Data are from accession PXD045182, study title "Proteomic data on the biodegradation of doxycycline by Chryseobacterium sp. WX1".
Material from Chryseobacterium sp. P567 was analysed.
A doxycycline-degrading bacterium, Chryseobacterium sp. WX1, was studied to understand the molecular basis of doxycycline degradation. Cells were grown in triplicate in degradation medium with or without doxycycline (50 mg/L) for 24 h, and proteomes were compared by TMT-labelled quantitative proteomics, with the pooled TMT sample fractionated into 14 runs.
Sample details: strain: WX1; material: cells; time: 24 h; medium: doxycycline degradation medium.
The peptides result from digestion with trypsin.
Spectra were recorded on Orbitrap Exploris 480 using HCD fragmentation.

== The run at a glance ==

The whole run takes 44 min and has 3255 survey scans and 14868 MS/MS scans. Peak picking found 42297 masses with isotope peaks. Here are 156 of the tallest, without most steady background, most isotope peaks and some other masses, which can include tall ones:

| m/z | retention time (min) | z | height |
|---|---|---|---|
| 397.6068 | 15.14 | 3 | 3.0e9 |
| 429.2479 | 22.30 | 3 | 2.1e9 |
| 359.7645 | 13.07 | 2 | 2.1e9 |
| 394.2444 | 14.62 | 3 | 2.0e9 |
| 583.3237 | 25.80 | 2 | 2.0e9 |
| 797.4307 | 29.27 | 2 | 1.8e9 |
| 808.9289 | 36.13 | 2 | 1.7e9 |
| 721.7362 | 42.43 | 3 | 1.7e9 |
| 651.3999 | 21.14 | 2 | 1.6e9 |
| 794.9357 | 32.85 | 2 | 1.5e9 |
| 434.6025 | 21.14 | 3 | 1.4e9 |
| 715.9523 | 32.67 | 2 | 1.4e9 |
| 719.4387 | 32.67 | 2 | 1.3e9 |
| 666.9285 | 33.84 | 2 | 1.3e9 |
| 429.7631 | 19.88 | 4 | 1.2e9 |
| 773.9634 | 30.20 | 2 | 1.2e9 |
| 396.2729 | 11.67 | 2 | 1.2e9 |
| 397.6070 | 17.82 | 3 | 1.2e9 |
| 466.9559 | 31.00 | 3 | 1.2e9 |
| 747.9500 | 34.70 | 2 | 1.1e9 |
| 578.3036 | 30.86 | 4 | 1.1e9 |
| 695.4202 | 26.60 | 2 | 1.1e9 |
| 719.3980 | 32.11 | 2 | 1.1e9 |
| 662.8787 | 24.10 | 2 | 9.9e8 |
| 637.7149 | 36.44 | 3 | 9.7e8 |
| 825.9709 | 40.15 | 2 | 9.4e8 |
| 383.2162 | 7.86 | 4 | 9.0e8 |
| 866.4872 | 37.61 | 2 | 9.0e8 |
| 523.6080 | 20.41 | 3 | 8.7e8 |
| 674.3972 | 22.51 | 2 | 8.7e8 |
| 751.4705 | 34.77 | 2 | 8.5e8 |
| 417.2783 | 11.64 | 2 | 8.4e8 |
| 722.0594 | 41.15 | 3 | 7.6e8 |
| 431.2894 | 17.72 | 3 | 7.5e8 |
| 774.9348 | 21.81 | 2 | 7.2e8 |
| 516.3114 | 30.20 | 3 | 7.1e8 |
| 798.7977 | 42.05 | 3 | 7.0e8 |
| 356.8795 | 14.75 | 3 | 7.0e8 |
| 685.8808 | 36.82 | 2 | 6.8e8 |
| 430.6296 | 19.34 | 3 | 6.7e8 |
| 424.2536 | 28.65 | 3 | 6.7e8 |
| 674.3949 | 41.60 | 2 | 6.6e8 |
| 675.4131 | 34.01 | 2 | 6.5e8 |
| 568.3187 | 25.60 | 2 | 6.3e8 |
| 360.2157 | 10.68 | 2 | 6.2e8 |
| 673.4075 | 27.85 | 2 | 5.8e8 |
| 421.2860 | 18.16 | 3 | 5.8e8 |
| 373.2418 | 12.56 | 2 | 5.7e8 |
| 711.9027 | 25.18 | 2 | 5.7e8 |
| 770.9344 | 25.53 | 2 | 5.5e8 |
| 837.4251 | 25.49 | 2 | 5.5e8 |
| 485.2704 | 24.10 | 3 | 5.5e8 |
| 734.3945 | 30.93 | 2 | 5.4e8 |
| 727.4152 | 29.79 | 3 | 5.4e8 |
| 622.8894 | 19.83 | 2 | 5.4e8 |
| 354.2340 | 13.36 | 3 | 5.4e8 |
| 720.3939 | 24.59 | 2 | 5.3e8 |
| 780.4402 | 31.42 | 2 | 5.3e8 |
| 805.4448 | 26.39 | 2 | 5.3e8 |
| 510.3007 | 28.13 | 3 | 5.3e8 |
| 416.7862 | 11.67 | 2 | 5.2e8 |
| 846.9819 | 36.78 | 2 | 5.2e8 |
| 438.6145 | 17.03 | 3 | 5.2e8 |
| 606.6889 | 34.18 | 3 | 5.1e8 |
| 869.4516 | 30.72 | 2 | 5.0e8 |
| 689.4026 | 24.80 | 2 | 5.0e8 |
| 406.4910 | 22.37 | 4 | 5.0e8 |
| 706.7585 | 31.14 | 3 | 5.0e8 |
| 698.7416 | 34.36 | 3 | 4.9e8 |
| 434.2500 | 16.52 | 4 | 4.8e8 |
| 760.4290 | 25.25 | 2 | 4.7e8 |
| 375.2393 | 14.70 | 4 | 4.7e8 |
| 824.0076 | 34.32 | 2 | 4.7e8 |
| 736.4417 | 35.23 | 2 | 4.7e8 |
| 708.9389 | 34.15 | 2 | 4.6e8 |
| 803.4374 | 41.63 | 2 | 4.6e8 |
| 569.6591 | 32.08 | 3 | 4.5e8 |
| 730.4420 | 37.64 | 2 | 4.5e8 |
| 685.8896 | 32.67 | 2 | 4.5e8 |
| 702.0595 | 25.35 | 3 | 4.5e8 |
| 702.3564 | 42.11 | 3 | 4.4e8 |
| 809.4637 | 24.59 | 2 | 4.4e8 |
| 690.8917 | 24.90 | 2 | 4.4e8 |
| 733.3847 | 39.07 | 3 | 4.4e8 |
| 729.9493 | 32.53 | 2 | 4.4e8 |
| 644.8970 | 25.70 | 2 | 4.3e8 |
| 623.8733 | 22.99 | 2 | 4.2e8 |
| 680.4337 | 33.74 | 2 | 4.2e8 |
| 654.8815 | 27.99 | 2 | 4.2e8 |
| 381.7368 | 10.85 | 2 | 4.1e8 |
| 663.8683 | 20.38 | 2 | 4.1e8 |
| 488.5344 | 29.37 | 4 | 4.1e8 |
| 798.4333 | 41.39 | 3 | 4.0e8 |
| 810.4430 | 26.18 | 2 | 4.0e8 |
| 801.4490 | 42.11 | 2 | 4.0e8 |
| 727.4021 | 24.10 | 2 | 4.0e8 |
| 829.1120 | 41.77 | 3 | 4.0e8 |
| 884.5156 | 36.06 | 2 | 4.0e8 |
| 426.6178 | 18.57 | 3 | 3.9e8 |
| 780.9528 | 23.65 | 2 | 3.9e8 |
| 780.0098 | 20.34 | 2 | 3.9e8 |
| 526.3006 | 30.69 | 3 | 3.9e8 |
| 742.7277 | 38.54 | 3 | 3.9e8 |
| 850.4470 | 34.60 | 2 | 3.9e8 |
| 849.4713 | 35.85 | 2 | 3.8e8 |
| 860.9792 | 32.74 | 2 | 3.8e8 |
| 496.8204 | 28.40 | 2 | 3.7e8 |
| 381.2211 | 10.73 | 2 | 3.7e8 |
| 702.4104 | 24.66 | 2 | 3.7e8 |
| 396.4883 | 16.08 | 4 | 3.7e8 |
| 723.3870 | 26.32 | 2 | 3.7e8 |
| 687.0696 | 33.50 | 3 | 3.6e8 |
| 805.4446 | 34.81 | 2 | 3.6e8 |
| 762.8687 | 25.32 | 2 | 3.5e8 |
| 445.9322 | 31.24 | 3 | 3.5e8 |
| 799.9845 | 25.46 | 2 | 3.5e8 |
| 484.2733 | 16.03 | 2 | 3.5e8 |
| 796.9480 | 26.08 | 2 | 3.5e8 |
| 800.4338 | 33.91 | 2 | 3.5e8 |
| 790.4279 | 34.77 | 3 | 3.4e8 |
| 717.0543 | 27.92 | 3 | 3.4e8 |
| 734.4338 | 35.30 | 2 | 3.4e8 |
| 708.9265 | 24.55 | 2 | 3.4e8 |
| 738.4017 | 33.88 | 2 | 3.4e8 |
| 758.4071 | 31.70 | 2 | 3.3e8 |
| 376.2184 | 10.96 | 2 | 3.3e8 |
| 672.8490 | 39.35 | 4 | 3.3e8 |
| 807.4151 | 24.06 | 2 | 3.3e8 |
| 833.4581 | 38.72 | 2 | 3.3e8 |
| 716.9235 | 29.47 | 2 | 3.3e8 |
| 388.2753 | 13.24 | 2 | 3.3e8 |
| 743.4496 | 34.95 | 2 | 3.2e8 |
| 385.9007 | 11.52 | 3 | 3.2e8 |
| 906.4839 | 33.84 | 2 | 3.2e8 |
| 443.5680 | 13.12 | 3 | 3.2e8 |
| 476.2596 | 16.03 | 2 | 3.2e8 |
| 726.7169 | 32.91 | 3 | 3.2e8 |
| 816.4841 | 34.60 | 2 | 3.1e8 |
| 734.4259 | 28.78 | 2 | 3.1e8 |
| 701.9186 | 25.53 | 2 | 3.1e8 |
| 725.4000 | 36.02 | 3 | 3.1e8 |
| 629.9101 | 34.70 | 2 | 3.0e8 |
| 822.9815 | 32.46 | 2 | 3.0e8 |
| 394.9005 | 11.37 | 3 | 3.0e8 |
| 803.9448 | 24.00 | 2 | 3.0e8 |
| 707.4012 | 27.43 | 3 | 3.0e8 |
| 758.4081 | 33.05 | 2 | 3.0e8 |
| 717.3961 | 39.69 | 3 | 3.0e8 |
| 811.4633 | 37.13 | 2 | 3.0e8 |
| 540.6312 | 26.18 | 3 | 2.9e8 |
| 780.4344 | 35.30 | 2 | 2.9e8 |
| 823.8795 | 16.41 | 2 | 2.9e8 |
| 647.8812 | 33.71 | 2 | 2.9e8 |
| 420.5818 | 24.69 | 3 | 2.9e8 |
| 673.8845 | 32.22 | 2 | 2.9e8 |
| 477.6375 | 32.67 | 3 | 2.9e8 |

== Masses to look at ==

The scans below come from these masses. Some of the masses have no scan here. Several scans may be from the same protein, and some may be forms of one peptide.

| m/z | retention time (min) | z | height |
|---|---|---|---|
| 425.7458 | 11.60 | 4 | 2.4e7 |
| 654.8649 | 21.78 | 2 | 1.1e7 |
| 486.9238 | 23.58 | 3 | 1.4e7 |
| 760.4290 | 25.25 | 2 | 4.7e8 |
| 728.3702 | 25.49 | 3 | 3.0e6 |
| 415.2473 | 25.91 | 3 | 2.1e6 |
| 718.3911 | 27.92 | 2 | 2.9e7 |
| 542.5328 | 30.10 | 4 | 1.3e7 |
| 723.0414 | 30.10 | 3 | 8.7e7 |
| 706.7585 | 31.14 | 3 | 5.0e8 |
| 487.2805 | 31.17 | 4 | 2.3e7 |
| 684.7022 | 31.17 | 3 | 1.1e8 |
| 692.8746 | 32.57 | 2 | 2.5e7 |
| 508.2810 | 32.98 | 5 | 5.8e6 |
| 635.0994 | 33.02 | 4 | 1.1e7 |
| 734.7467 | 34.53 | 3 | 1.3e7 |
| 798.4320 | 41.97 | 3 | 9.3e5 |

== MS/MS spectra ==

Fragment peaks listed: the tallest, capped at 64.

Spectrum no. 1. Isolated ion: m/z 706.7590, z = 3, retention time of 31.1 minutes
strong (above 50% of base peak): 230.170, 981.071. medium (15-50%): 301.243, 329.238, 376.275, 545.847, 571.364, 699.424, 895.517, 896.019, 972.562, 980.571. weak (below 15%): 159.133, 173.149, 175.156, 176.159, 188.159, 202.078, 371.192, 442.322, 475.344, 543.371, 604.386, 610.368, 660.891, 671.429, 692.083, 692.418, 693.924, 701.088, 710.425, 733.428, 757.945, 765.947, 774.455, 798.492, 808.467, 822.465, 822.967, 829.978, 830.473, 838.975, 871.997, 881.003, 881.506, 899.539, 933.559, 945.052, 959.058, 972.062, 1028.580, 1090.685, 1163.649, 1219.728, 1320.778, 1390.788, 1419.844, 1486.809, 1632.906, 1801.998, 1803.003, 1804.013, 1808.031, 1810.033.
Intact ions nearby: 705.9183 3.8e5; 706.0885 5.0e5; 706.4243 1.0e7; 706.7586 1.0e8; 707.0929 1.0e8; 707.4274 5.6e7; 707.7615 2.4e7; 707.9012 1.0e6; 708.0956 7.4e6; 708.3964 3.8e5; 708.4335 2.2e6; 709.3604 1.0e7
Candidate sequences:
  (tmt)-VLEQVTEK(tmt)EEVK(tmt): 99%
Source protein: Trigger factor (EU348_05580, A0A411DK03, Chryseobacterium indologenes)
Fragment assignments:
230.170,cleaved tag
301.243,a1
329.238,b1
371.192,int LEQ
376.275,y1
442.322,b2
475.344,y2
543.371,a3
545.847,y5^2
571.364,b3
604.386,y3
610.368,y6^2
660.891,y7^2
671.429,a4
699.424,b4
701.088,prec-NH3^3
710.425,y8^2
733.428,y4
757.945,b9^2
765.947,y9-NH3^2
774.455,y9^2
798.492,b5
822.465,b10^2
822.967,b10^2 isotope
829.978,y10-H2O^2
830.473,y10-H2O^2 isotope
838.975,y10^2
871.997,b11^2
895.517,y11^2
896.019,y11^2 isotope
899.539,b6
1028.580,b7
1090.685,y5
1219.728,y6
1320.778,y7
1419.844,y8

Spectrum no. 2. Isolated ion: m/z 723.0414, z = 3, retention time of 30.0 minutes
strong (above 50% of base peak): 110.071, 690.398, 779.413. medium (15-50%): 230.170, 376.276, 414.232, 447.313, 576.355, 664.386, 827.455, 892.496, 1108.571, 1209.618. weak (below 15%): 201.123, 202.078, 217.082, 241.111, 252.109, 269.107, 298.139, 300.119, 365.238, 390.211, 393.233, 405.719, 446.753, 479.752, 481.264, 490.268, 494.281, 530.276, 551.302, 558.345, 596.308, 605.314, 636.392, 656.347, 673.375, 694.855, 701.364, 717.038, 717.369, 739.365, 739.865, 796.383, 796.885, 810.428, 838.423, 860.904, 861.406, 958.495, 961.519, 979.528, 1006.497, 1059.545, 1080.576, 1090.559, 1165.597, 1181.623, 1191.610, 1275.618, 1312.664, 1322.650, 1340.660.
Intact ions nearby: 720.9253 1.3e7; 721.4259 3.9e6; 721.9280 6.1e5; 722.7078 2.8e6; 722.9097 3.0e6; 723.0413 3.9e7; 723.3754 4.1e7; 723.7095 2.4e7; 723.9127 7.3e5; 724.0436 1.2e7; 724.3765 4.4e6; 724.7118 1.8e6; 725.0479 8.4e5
Candidate sequences:
  (tmt)-YTGIDISETMHNEAK(tmt): 99%
Source protein: Class I SAM-dependent methyltransferase (EU348_08905, A0A411DLR3, Chryseobacterium indologenes)
Fragment assignments:
110.071,immonium H
201.123,int IS
217.082,int SE
230.170,cleaved tag
241.111,int MH-CO
252.109,int HN
269.107,int MH
365.238,a1
376.276,y1
393.233,b1
405.719,y5-NH3^2
414.232,y5^2
447.313,y2
479.752,y6^2
494.281,b2
530.276,y7^2
551.302,b3
558.345,y3-H2O
576.355,y3
636.392,a4
664.386,b4
673.375,y4-NH3
690.398,y4
694.855,y10^2
717.038,prec-H2O^3
717.369,prec-NH3^3
739.365,b11^2
739.865,b11^2 isotope
779.413,b5
796.383,b12^2
796.885,b12^2 isotope
810.428,y5-NH3
827.455,y5
860.904,b13^2
861.406,b13^2 isotope
892.496,b6
958.495,y6
961.519,b7-H2O
979.528,b7
1059.545,y7
1080.576,a8
1090.559,b8-H2O
1108.571,b8
1181.623,a9
1191.610,b9-H2O
1209.618,b9
1275.618,y9
1312.664,a10
1322.650,b10-H2O
1340.660,b10

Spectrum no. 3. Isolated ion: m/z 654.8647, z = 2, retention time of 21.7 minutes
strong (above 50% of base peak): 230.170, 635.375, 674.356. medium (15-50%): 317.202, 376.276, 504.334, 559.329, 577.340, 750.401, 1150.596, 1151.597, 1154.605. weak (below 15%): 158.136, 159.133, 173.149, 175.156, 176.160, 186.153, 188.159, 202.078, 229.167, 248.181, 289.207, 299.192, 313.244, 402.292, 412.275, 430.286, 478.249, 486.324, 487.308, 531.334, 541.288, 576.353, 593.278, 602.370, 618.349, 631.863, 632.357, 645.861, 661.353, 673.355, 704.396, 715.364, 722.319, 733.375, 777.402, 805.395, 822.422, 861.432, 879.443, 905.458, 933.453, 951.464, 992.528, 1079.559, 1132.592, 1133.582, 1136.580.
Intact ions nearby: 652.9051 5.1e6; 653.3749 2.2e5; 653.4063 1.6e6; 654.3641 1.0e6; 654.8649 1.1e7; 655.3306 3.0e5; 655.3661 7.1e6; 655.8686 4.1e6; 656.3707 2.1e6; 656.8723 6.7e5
Candidate sequences:
  (tmt)-SIEN(deam)MQK(tmt): 99%
Source protein: Trigger factor (EU348_05580, A0A411DK03, Chryseobacterium indologenes)
Fragment assignments:
230.170,cleaved tag
289.207,a1
317.202,b1
376.276,y1
402.292,a2
412.275,b2-H2O
430.286,b2
486.324,y2-H2O
487.308,y2-NH3
504.334,y2
531.334,a3
559.329,b3
618.349,y3-NH3
635.375,y3
645.861,prec-H2O^2
674.356,b4
733.375,y4-NH3
750.401,y4
777.402,a5
805.395,b5
861.432,y5-H2O
879.443,y5
905.458,a6
933.453,b6
992.528,y6

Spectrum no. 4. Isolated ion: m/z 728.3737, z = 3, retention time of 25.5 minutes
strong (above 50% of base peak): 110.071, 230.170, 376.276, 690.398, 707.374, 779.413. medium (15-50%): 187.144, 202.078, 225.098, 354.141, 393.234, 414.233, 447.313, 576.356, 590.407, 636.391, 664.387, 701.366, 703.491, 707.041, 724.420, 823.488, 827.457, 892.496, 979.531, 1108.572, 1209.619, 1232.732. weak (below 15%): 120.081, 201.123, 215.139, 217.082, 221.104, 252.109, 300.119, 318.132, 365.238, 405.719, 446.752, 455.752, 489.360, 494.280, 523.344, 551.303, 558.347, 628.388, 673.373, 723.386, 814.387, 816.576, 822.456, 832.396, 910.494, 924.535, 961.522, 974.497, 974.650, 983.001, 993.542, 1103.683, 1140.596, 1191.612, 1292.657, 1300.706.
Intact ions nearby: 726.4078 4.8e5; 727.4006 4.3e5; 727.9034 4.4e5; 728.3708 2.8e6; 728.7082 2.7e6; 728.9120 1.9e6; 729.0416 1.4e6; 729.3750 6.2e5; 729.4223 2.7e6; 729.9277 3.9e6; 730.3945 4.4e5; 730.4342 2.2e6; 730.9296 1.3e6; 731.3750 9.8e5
Compared with scan 2, this peptide measures about 16.00 Da heavier. Shared peaks include scan 2's b8, b9, y1, y2, y3, y4, y5 and y5^2. Shifted by that mass: scan 2's y6 to 974.497.
Candidate sequences:
  (tmt)-YTGIDISETM(ox)HNEAK(tmt): 99%
Source protein: Class I SAM-dependent methyltransferase (EU348_08905, A0A411DLR3, Chryseobacterium indologenes)
Fragment assignments:
110.071,immonium H
201.123,int IS
217.082,int SE
230.170,cleaved tag
252.109,int HN
300.119,int SET-H2O
318.132,int SET
365.238,a1
376.276,y1
393.234,b1
405.719,y5-NH3^2
414.233,y5^2
447.313,y2
494.280,b2
551.303,b3
558.347,y3-H2O
576.356,y3
636.391,a4
664.387,b4
673.373,y4-NH3
690.398,y4
707.041,prec-CH4SO^3
779.413,b5
827.457,y5
892.496,b6
910.494,y6-CH4SO
961.522,b7-H2O
974.497,y6
979.531,b7
1108.572,b8
1191.612,b9-H2O
1209.619,b9
1292.657,b10-CH4SO

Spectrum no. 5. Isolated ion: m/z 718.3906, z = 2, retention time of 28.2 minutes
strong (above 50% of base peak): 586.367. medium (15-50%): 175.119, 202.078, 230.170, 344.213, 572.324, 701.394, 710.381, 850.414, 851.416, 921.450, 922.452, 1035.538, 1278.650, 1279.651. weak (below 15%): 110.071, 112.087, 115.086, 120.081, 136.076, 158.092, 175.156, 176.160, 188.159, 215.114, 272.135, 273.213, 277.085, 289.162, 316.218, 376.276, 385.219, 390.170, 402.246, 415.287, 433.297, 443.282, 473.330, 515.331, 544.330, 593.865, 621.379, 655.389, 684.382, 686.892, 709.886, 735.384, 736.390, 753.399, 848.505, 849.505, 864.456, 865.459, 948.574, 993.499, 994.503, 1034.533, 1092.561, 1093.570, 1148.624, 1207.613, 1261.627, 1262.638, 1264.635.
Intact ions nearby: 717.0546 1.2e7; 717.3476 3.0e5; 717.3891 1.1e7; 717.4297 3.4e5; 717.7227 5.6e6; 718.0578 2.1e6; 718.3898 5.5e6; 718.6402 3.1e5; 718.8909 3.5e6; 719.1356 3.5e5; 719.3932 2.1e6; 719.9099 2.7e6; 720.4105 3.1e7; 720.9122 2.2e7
Candidate sequences:
  (tmt)-NVEYN(deam)ALLGGR: 99%
Source protein: Carboxypeptidase regulatory-like domain-containing protein (EU348_17620, A0A411DRC8, Chryseobacterium indologenes)
Fragment assignments:
112.087,immonium R-NH3
136.076,immonium Y
158.092,y1-NH3
175.119,y1
215.114,y2-NH3
230.170,cleaved tag
272.135,y3-NH3
289.162,y3
316.218,a1
344.213,b1
385.219,y4-NH3
402.246,y4
415.287,a2
443.282,b2
515.331,y5
544.330,a3
572.324,b3
586.367,y6
701.394,y7
735.384,b4
850.414,b5
864.456,y8
921.450,b6
993.499,y9
1034.533,b7
1092.561,y10

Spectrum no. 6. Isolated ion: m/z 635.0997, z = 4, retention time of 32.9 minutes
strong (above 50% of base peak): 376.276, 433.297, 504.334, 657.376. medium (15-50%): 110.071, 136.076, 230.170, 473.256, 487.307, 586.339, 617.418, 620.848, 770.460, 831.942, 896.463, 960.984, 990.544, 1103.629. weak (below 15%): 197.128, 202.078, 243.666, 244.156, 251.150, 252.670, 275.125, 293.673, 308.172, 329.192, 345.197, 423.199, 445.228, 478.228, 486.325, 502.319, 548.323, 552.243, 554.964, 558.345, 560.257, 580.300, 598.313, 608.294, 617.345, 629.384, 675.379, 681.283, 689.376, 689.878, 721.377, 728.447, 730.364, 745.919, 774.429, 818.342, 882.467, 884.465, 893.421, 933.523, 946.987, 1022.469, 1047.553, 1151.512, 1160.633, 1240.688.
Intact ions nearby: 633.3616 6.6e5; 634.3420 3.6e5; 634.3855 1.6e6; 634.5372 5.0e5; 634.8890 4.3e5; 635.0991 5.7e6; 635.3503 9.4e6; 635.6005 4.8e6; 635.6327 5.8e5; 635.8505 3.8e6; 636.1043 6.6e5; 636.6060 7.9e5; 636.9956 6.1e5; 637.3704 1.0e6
Candidate sequences:
  (tmt)-N(deam)QLAIYGIHHLGDEEIQK(tmt): 98%
Source protein: Trigger factor (EU348_05580, A0A411DK03, Chryseobacterium indologenes)
Fragment assignments:
110.071,immonium H
136.076,immonium Y
230.170,cleaved tag
244.156,y2-NH3^2
251.150,int IH
252.670,y2^2
275.125,int HH
308.172,int GIH
345.197,b1
376.276,y1
423.199,int HLGD
445.228,int GIHH
473.256,b2
486.325,y2-H2O
487.307,y2-NH3
504.334,y2
554.964,b13^3
558.345,a3
586.339,b3
617.418,y3
620.848,b9^2
629.384,a4
657.376,b4
689.376,b10^2
689.878,b10^2 isotope
721.377,b17^3
728.447,y4-H2O
745.919,b11^2
770.460,b5
774.429,b12^2
831.942,b13^2
884.465,y13^2
896.463,b14^2
933.523,b6
960.984,b15^2
990.544,b7
1047.553,y7
1103.629,b8
1160.633,y8
1240.688,b9

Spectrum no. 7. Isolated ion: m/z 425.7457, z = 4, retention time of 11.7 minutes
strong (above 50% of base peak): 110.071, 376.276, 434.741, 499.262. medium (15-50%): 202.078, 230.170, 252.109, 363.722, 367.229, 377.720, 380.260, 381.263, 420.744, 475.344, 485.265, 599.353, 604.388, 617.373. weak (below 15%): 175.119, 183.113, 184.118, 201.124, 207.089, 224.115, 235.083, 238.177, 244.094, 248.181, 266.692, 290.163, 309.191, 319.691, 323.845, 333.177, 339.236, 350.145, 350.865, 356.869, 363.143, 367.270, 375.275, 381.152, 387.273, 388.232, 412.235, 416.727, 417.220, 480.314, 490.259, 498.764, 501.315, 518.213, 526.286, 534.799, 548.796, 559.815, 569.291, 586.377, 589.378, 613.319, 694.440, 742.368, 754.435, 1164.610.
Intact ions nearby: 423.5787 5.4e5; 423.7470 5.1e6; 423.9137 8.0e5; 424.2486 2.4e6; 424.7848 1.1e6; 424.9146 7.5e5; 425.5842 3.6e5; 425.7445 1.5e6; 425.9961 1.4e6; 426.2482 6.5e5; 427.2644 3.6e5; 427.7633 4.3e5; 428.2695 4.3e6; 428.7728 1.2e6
Candidate sequences:
  (tmt)-HLHHNEVEVK(tmt): 99%
Source protein: Trigger factor (EU348_05580, A0A411DK03, Chryseobacterium indologenes)
Fragment assignments:
110.071,immonium H
184.118,b1^2
224.115,int HN-CO
230.170,cleaved tag
238.177,y2^2
244.094,int NE
252.109,int HN
290.163,b5^3
309.191,b3^2
333.177,b6^3
339.236,a1
363.143,int HNE-H2O
367.229,b1
376.276,y1
377.720,b4^2
381.152,int HNE
434.741,b5^2
475.344,y2
480.314,b2
490.259,b6-H2O^2
499.262,b6^2
518.213,int HHNE
548.796,b7^2
586.377,y3-H2O
589.378,a3
604.388,y3
613.319,b8^2
617.373,b3
754.435,b4

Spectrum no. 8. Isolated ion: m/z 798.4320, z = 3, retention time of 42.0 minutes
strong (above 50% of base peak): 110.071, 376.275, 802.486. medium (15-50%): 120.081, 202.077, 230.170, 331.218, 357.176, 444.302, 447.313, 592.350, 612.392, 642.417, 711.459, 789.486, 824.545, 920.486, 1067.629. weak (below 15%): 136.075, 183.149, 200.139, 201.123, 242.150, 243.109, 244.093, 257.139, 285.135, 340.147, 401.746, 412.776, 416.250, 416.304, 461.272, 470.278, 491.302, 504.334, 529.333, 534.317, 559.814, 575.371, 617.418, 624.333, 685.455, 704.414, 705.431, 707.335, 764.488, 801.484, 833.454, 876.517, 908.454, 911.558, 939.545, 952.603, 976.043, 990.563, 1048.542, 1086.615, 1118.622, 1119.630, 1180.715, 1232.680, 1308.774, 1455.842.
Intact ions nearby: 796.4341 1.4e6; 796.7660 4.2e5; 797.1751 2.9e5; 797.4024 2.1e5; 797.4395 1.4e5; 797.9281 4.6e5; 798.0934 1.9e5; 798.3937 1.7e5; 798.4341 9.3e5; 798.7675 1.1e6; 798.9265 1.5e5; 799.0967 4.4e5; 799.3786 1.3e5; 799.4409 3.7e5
Candidate sequences:
  (tmt)-WLLFSNQNIQSEEQAK(tmt): 99%
Source protein: Trigger factor (EU348_05580, A0A411DK03, Chryseobacterium indologenes)
Fragment assignments:
120.081,immonium F
230.170,cleaved tag
376.275,y1
416.250,b1
447.313,y2
461.272,int LLFS
529.333,b2
575.371,y3
642.417,b3
704.414,y4
789.486,b4
833.454,y5
876.517,b5
920.486,y6
990.563,b6
1048.542,y7
1118.622,b7
1119.630,b7 isotope

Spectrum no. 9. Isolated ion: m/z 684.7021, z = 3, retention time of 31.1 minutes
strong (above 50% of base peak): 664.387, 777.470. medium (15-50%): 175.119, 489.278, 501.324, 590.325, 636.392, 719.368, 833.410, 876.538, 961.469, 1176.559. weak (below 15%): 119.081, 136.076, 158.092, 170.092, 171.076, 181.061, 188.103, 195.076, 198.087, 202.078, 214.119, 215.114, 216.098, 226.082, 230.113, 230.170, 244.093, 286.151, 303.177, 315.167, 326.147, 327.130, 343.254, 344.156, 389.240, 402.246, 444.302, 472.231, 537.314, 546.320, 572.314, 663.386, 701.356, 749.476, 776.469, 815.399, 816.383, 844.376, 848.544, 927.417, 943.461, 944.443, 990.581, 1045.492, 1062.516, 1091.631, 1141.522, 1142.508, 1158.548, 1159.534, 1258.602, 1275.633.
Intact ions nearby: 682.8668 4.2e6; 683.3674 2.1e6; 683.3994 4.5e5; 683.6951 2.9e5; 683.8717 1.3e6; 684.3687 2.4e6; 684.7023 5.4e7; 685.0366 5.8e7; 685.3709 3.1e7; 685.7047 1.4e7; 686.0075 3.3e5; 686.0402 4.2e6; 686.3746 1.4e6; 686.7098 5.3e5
Candidate sequences:
  (tmt)-LTGYLVNTQNETSVQR: 99%
Source protein: Carboxypeptidase regulatory-like domain-containing protein (EU348_17620, A0A411DRC8, Chryseobacterium indologenes)
Fragment assignments:
136.076,immonium Y
158.092,y1-NH3
175.119,y1
188.103,int NT-CO
198.087,int NT-H2O
214.119,int VN
216.098,int NT
226.082,int NE-H2O
230.113,int TQ
230.170,cleaved tag
244.093,int NE
286.151,y2-NH3
303.177,y2
315.167,int VNT
326.147,int NTQ-H2O
343.254,b1
344.156,int NTQ
402.246,y3
444.302,b2
472.231,y8-H2O^2
489.278,y4
501.324,b3
572.314,y5-H2O
590.325,y5
636.392,a4
664.387,b4
701.356,y6-H2O
719.368,y6
749.476,a5
777.470,b5
815.399,y7-H2O
816.383,y7-NH3
833.410,y7
848.544,a6
876.538,b6
943.461,y8-H2O
944.443,y8-NH3
961.469,y8
990.581,b7
1045.492,y9-NH3
1062.516,y9
1091.631,b8
1158.548,y10-H2O
1159.534,y10-NH3
1176.559,y10
1258.602,y11-NH3
1275.633,y11

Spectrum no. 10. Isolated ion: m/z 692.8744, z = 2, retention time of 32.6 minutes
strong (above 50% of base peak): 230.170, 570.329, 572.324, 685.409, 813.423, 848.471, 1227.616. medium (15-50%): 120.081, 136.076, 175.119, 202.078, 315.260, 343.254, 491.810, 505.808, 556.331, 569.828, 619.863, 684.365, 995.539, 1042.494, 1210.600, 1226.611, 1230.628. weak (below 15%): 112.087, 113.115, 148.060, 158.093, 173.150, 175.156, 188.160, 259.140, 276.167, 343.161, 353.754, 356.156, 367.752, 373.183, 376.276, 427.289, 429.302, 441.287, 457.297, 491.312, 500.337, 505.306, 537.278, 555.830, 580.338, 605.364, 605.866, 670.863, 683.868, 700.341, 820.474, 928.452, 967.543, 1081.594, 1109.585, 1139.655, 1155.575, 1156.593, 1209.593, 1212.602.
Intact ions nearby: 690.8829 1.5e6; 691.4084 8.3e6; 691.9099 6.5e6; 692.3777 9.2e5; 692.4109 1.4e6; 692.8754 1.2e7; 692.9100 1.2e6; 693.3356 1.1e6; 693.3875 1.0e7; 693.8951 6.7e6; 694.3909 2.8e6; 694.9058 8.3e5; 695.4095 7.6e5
Candidate sequences:
  (tmt)-LNDIYFNTR: 99%
Source protein: Carboxypeptidase regulatory-like domain-containing protein (EU348_17620, A0A411DRC8, Chryseobacterium indologenes)
Fragment assignments:
112.087,immonium R-NH3
120.081,immonium F
136.076,immonium Y
158.093,y1-NH3
175.119,y1
230.170,cleaved tag
259.140,y2-NH3
276.167,y2
315.260,a1
343.161,int NDI
343.254,b1
373.183,y3-NH3
429.302,a2
457.297,b2
537.278,y4
572.324,b3
683.868,prec-H2O^2
684.365,prec-NH3^2
685.409,b4
700.341,y5
813.423,y6
820.474,a5
848.471,b5
928.452,y7
967.543,a6
995.539,b6
1042.494,y8
1081.594,a7
1109.585,b7

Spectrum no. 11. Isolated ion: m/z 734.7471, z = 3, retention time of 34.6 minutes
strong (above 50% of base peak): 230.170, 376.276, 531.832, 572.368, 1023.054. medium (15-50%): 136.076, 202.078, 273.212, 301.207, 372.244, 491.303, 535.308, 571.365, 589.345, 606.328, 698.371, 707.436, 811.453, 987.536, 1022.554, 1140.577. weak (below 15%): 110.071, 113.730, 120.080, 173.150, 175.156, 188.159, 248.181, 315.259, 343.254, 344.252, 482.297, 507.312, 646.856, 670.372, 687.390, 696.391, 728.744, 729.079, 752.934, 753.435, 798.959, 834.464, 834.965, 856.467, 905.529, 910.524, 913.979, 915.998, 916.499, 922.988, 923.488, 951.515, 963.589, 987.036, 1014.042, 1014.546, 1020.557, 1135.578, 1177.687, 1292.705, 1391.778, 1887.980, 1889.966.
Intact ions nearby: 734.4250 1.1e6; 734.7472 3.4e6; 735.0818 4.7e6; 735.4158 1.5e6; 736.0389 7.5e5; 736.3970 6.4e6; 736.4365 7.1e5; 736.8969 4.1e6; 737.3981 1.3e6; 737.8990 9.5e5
Candidate sequences:
  (tmt)-AAYYLVDDVK(tmt)DDK(tmt): 99%
Source protein: Carboxypeptidase regulatory-like domain-containing protein (EU348_17620, A0A411DRC8, Chryseobacterium indologenes)
Fragment assignments:
136.076,immonium Y
230.170,cleaved tag
273.212,a1
301.207,b1
344.252,a2
372.244,b2
376.276,y1
482.297,y4^2
491.303,y2
507.312,a3
531.832,y5^2
535.308,b3
589.345,y6^2
606.328,y3
646.856,y7^2
670.372,a4
687.390,y8-H2O^2
696.391,y8^2
698.371,b4
728.744,prec-H2O^3
729.079,prec-H2O^3 isotope
752.934,y9^2
753.435,y9^2 isotope
798.959,b10^2
811.453,b5
834.464,y10^2
834.965,y10^2 isotope
856.467,b11^2
910.524,b6
913.979,b12^2
915.998,y11^2
916.499,y11^2 isotope
951.515,y12^2
963.589,y4
1140.577,b8
1177.687,y6
1292.705,y7
1391.778,y8

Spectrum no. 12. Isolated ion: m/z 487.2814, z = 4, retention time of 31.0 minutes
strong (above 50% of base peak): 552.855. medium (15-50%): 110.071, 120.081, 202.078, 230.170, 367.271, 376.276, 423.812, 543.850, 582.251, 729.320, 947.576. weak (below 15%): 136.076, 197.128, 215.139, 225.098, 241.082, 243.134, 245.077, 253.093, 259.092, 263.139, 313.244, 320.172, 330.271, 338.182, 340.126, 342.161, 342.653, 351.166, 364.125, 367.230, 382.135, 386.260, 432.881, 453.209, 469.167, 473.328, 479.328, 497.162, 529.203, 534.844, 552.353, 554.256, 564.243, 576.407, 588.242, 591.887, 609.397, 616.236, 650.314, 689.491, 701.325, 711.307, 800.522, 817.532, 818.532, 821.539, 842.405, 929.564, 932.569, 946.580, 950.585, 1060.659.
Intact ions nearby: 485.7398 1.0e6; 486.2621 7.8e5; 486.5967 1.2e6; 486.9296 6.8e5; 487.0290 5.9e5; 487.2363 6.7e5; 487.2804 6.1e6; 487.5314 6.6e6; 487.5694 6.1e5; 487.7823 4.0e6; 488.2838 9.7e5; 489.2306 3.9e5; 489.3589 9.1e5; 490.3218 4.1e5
Candidate sequences:
  ISHDEFLEELK(tmt)K(tmt): 99%
Source protein: Trigger factor (EU348_05580, A0A411DK03, Chryseobacterium indologenes)
Fragment assignments:
110.071,immonium H
120.081,immonium F
215.139,int LE-CO
225.098,int SH
230.170,cleaved tag
241.082,int EE-H2O
243.134,int LE
245.077,int DE
253.093,int HD
259.092,int EE
320.172,b3-H2O
338.182,b3
340.126,int SHD
364.125,int HDE-H2O
367.271,y2^2
376.276,y1
382.135,int HDE
423.812,y3^2
453.209,b4
469.167,int SHDE
479.328,y4-H2O^2
529.203,int HDEF
543.850,y5-H2O^2
552.855,y5^2
554.256,a5
564.243,b5-H2O
582.251,b5
609.397,y6^2
701.325,a6
711.307,b6-H2O
729.320,b6
842.405,b7

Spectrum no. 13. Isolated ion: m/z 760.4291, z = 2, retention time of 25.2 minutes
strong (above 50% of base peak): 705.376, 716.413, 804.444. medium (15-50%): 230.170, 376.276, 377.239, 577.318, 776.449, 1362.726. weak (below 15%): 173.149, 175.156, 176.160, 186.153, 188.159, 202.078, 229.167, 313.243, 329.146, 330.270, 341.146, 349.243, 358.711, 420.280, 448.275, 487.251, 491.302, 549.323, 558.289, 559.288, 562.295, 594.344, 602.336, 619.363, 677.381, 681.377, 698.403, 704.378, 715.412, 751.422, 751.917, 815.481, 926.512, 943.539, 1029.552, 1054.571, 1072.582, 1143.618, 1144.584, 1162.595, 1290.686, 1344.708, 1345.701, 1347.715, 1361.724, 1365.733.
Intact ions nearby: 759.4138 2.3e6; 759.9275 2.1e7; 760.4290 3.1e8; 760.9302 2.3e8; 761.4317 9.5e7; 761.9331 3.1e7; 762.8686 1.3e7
Candidate sequences:
  (tmt)-FAEQVPQDK(tmt): 99%
Source protein: Trigger factor (EU348_05580, A0A411DK03, Chryseobacterium indologenes)
Fragment assignments:
230.170,cleaved tag
329.146,int AEQ
341.146,int PQD
349.243,a1
358.711,y4^2
376.276,y1
377.239,b1
420.280,a2
448.275,b2
491.302,y2
549.323,a3
577.318,b3
602.336,y3-NH3
619.363,y3
677.381,a4
698.403,y4-H2O
705.376,b4
716.413,y4
751.422,prec-H2O^2
751.917,prec-NH3^2
776.449,a5
804.444,b5
815.481,y5
926.512,y6-NH3
943.539,y6
1029.552,b7
1054.571,y7-H2O
1072.582,y7
1143.618,y8
1144.584,b8

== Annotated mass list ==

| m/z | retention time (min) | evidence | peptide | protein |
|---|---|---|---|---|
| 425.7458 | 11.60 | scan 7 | (tmt)-HLHHNEVEVK(tmt) | Trigger factor (A0A411DK03) |
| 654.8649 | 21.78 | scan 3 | (tmt)-SIEN(deam)MQK(tmt) | Trigger factor (A0A411DK03) |
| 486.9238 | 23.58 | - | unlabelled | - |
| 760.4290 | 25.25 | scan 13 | (tmt)-FAEQVPQDK(tmt) | Trigger factor (A0A411DK03) |
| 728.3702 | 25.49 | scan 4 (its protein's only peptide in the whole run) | (tmt)-YTGIDISETM(ox)HNEAK(tmt) | Class I SAM-dependent methyltransferase (A0A411DLR3) (rests on one peptide) |
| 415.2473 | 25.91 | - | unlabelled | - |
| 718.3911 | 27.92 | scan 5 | (tmt)-NVEYN(deam)ALLGGR | Carboxypeptidase regulatory-like domain-containing protein (A0A411DRC8) |
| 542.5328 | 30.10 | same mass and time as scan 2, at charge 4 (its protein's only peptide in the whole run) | (tmt)-YTGIDISETMHNEAK(tmt) | Class I SAM-dependent methyltransferase (A0A411DLR3) (rests on one peptide) |
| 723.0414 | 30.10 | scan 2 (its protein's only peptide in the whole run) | (tmt)-YTGIDISETMHNEAK(tmt) | Class I SAM-dependent methyltransferase (A0A411DLR3) (rests on one peptide) |
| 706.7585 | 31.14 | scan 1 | (tmt)-VLEQVTEK(tmt)EEVK(tmt) | Trigger factor (A0A411DK03) |
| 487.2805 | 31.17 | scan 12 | ISHDEFLEELK(tmt)K(tmt) | Trigger factor (A0A411DK03) |
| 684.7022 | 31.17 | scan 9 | (tmt)-LTGYLVNTQNETSVQR | Carboxypeptidase regulatory-like domain-containing protein (A0A411DRC8) |
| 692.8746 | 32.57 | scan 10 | (tmt)-LNDIYFNTR | Carboxypeptidase regulatory-like domain-containing protein (A0A411DRC8) |
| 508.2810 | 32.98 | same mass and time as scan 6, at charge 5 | (tmt)-N(deam)QLAIYGIHHLGDEEIQK(tmt) | Trigger factor (A0A411DK03) |
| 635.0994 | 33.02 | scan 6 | (tmt)-N(deam)QLAIYGIHHLGDEEIQK(tmt) | Trigger factor (A0A411DK03) |
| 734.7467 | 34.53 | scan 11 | (tmt)-AAYYLVDDVK(tmt)DDK(tmt) | Carboxypeptidase regulatory-like domain-containing protein (A0A411DRC8) |
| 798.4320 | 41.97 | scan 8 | (tmt)-WLLFSNQNIQSEEQAK(tmt) | Trigger factor (A0A411DK03) |

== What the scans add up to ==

- Scans 1, 3, 6, 7, 8, 12 and 13: 7 peptides of Trigger factor (EU348_05580, A0A411DK03, Chryseobacterium indologenes). These scans cover residues 141-147, 149-157, 235-244, 300-311, 320-335, 377-394 and 433-444 of its 444 residues.
- Scans 5, 9, 10 and 11: 4 peptides of Carboxypeptidase regulatory-like domain-containing protein (EU348_17620, A0A411DRC8, Chryseobacterium indologenes). These scans cover residues 443-453, 455-467, 639-647 and 679-694 of its 958 residues.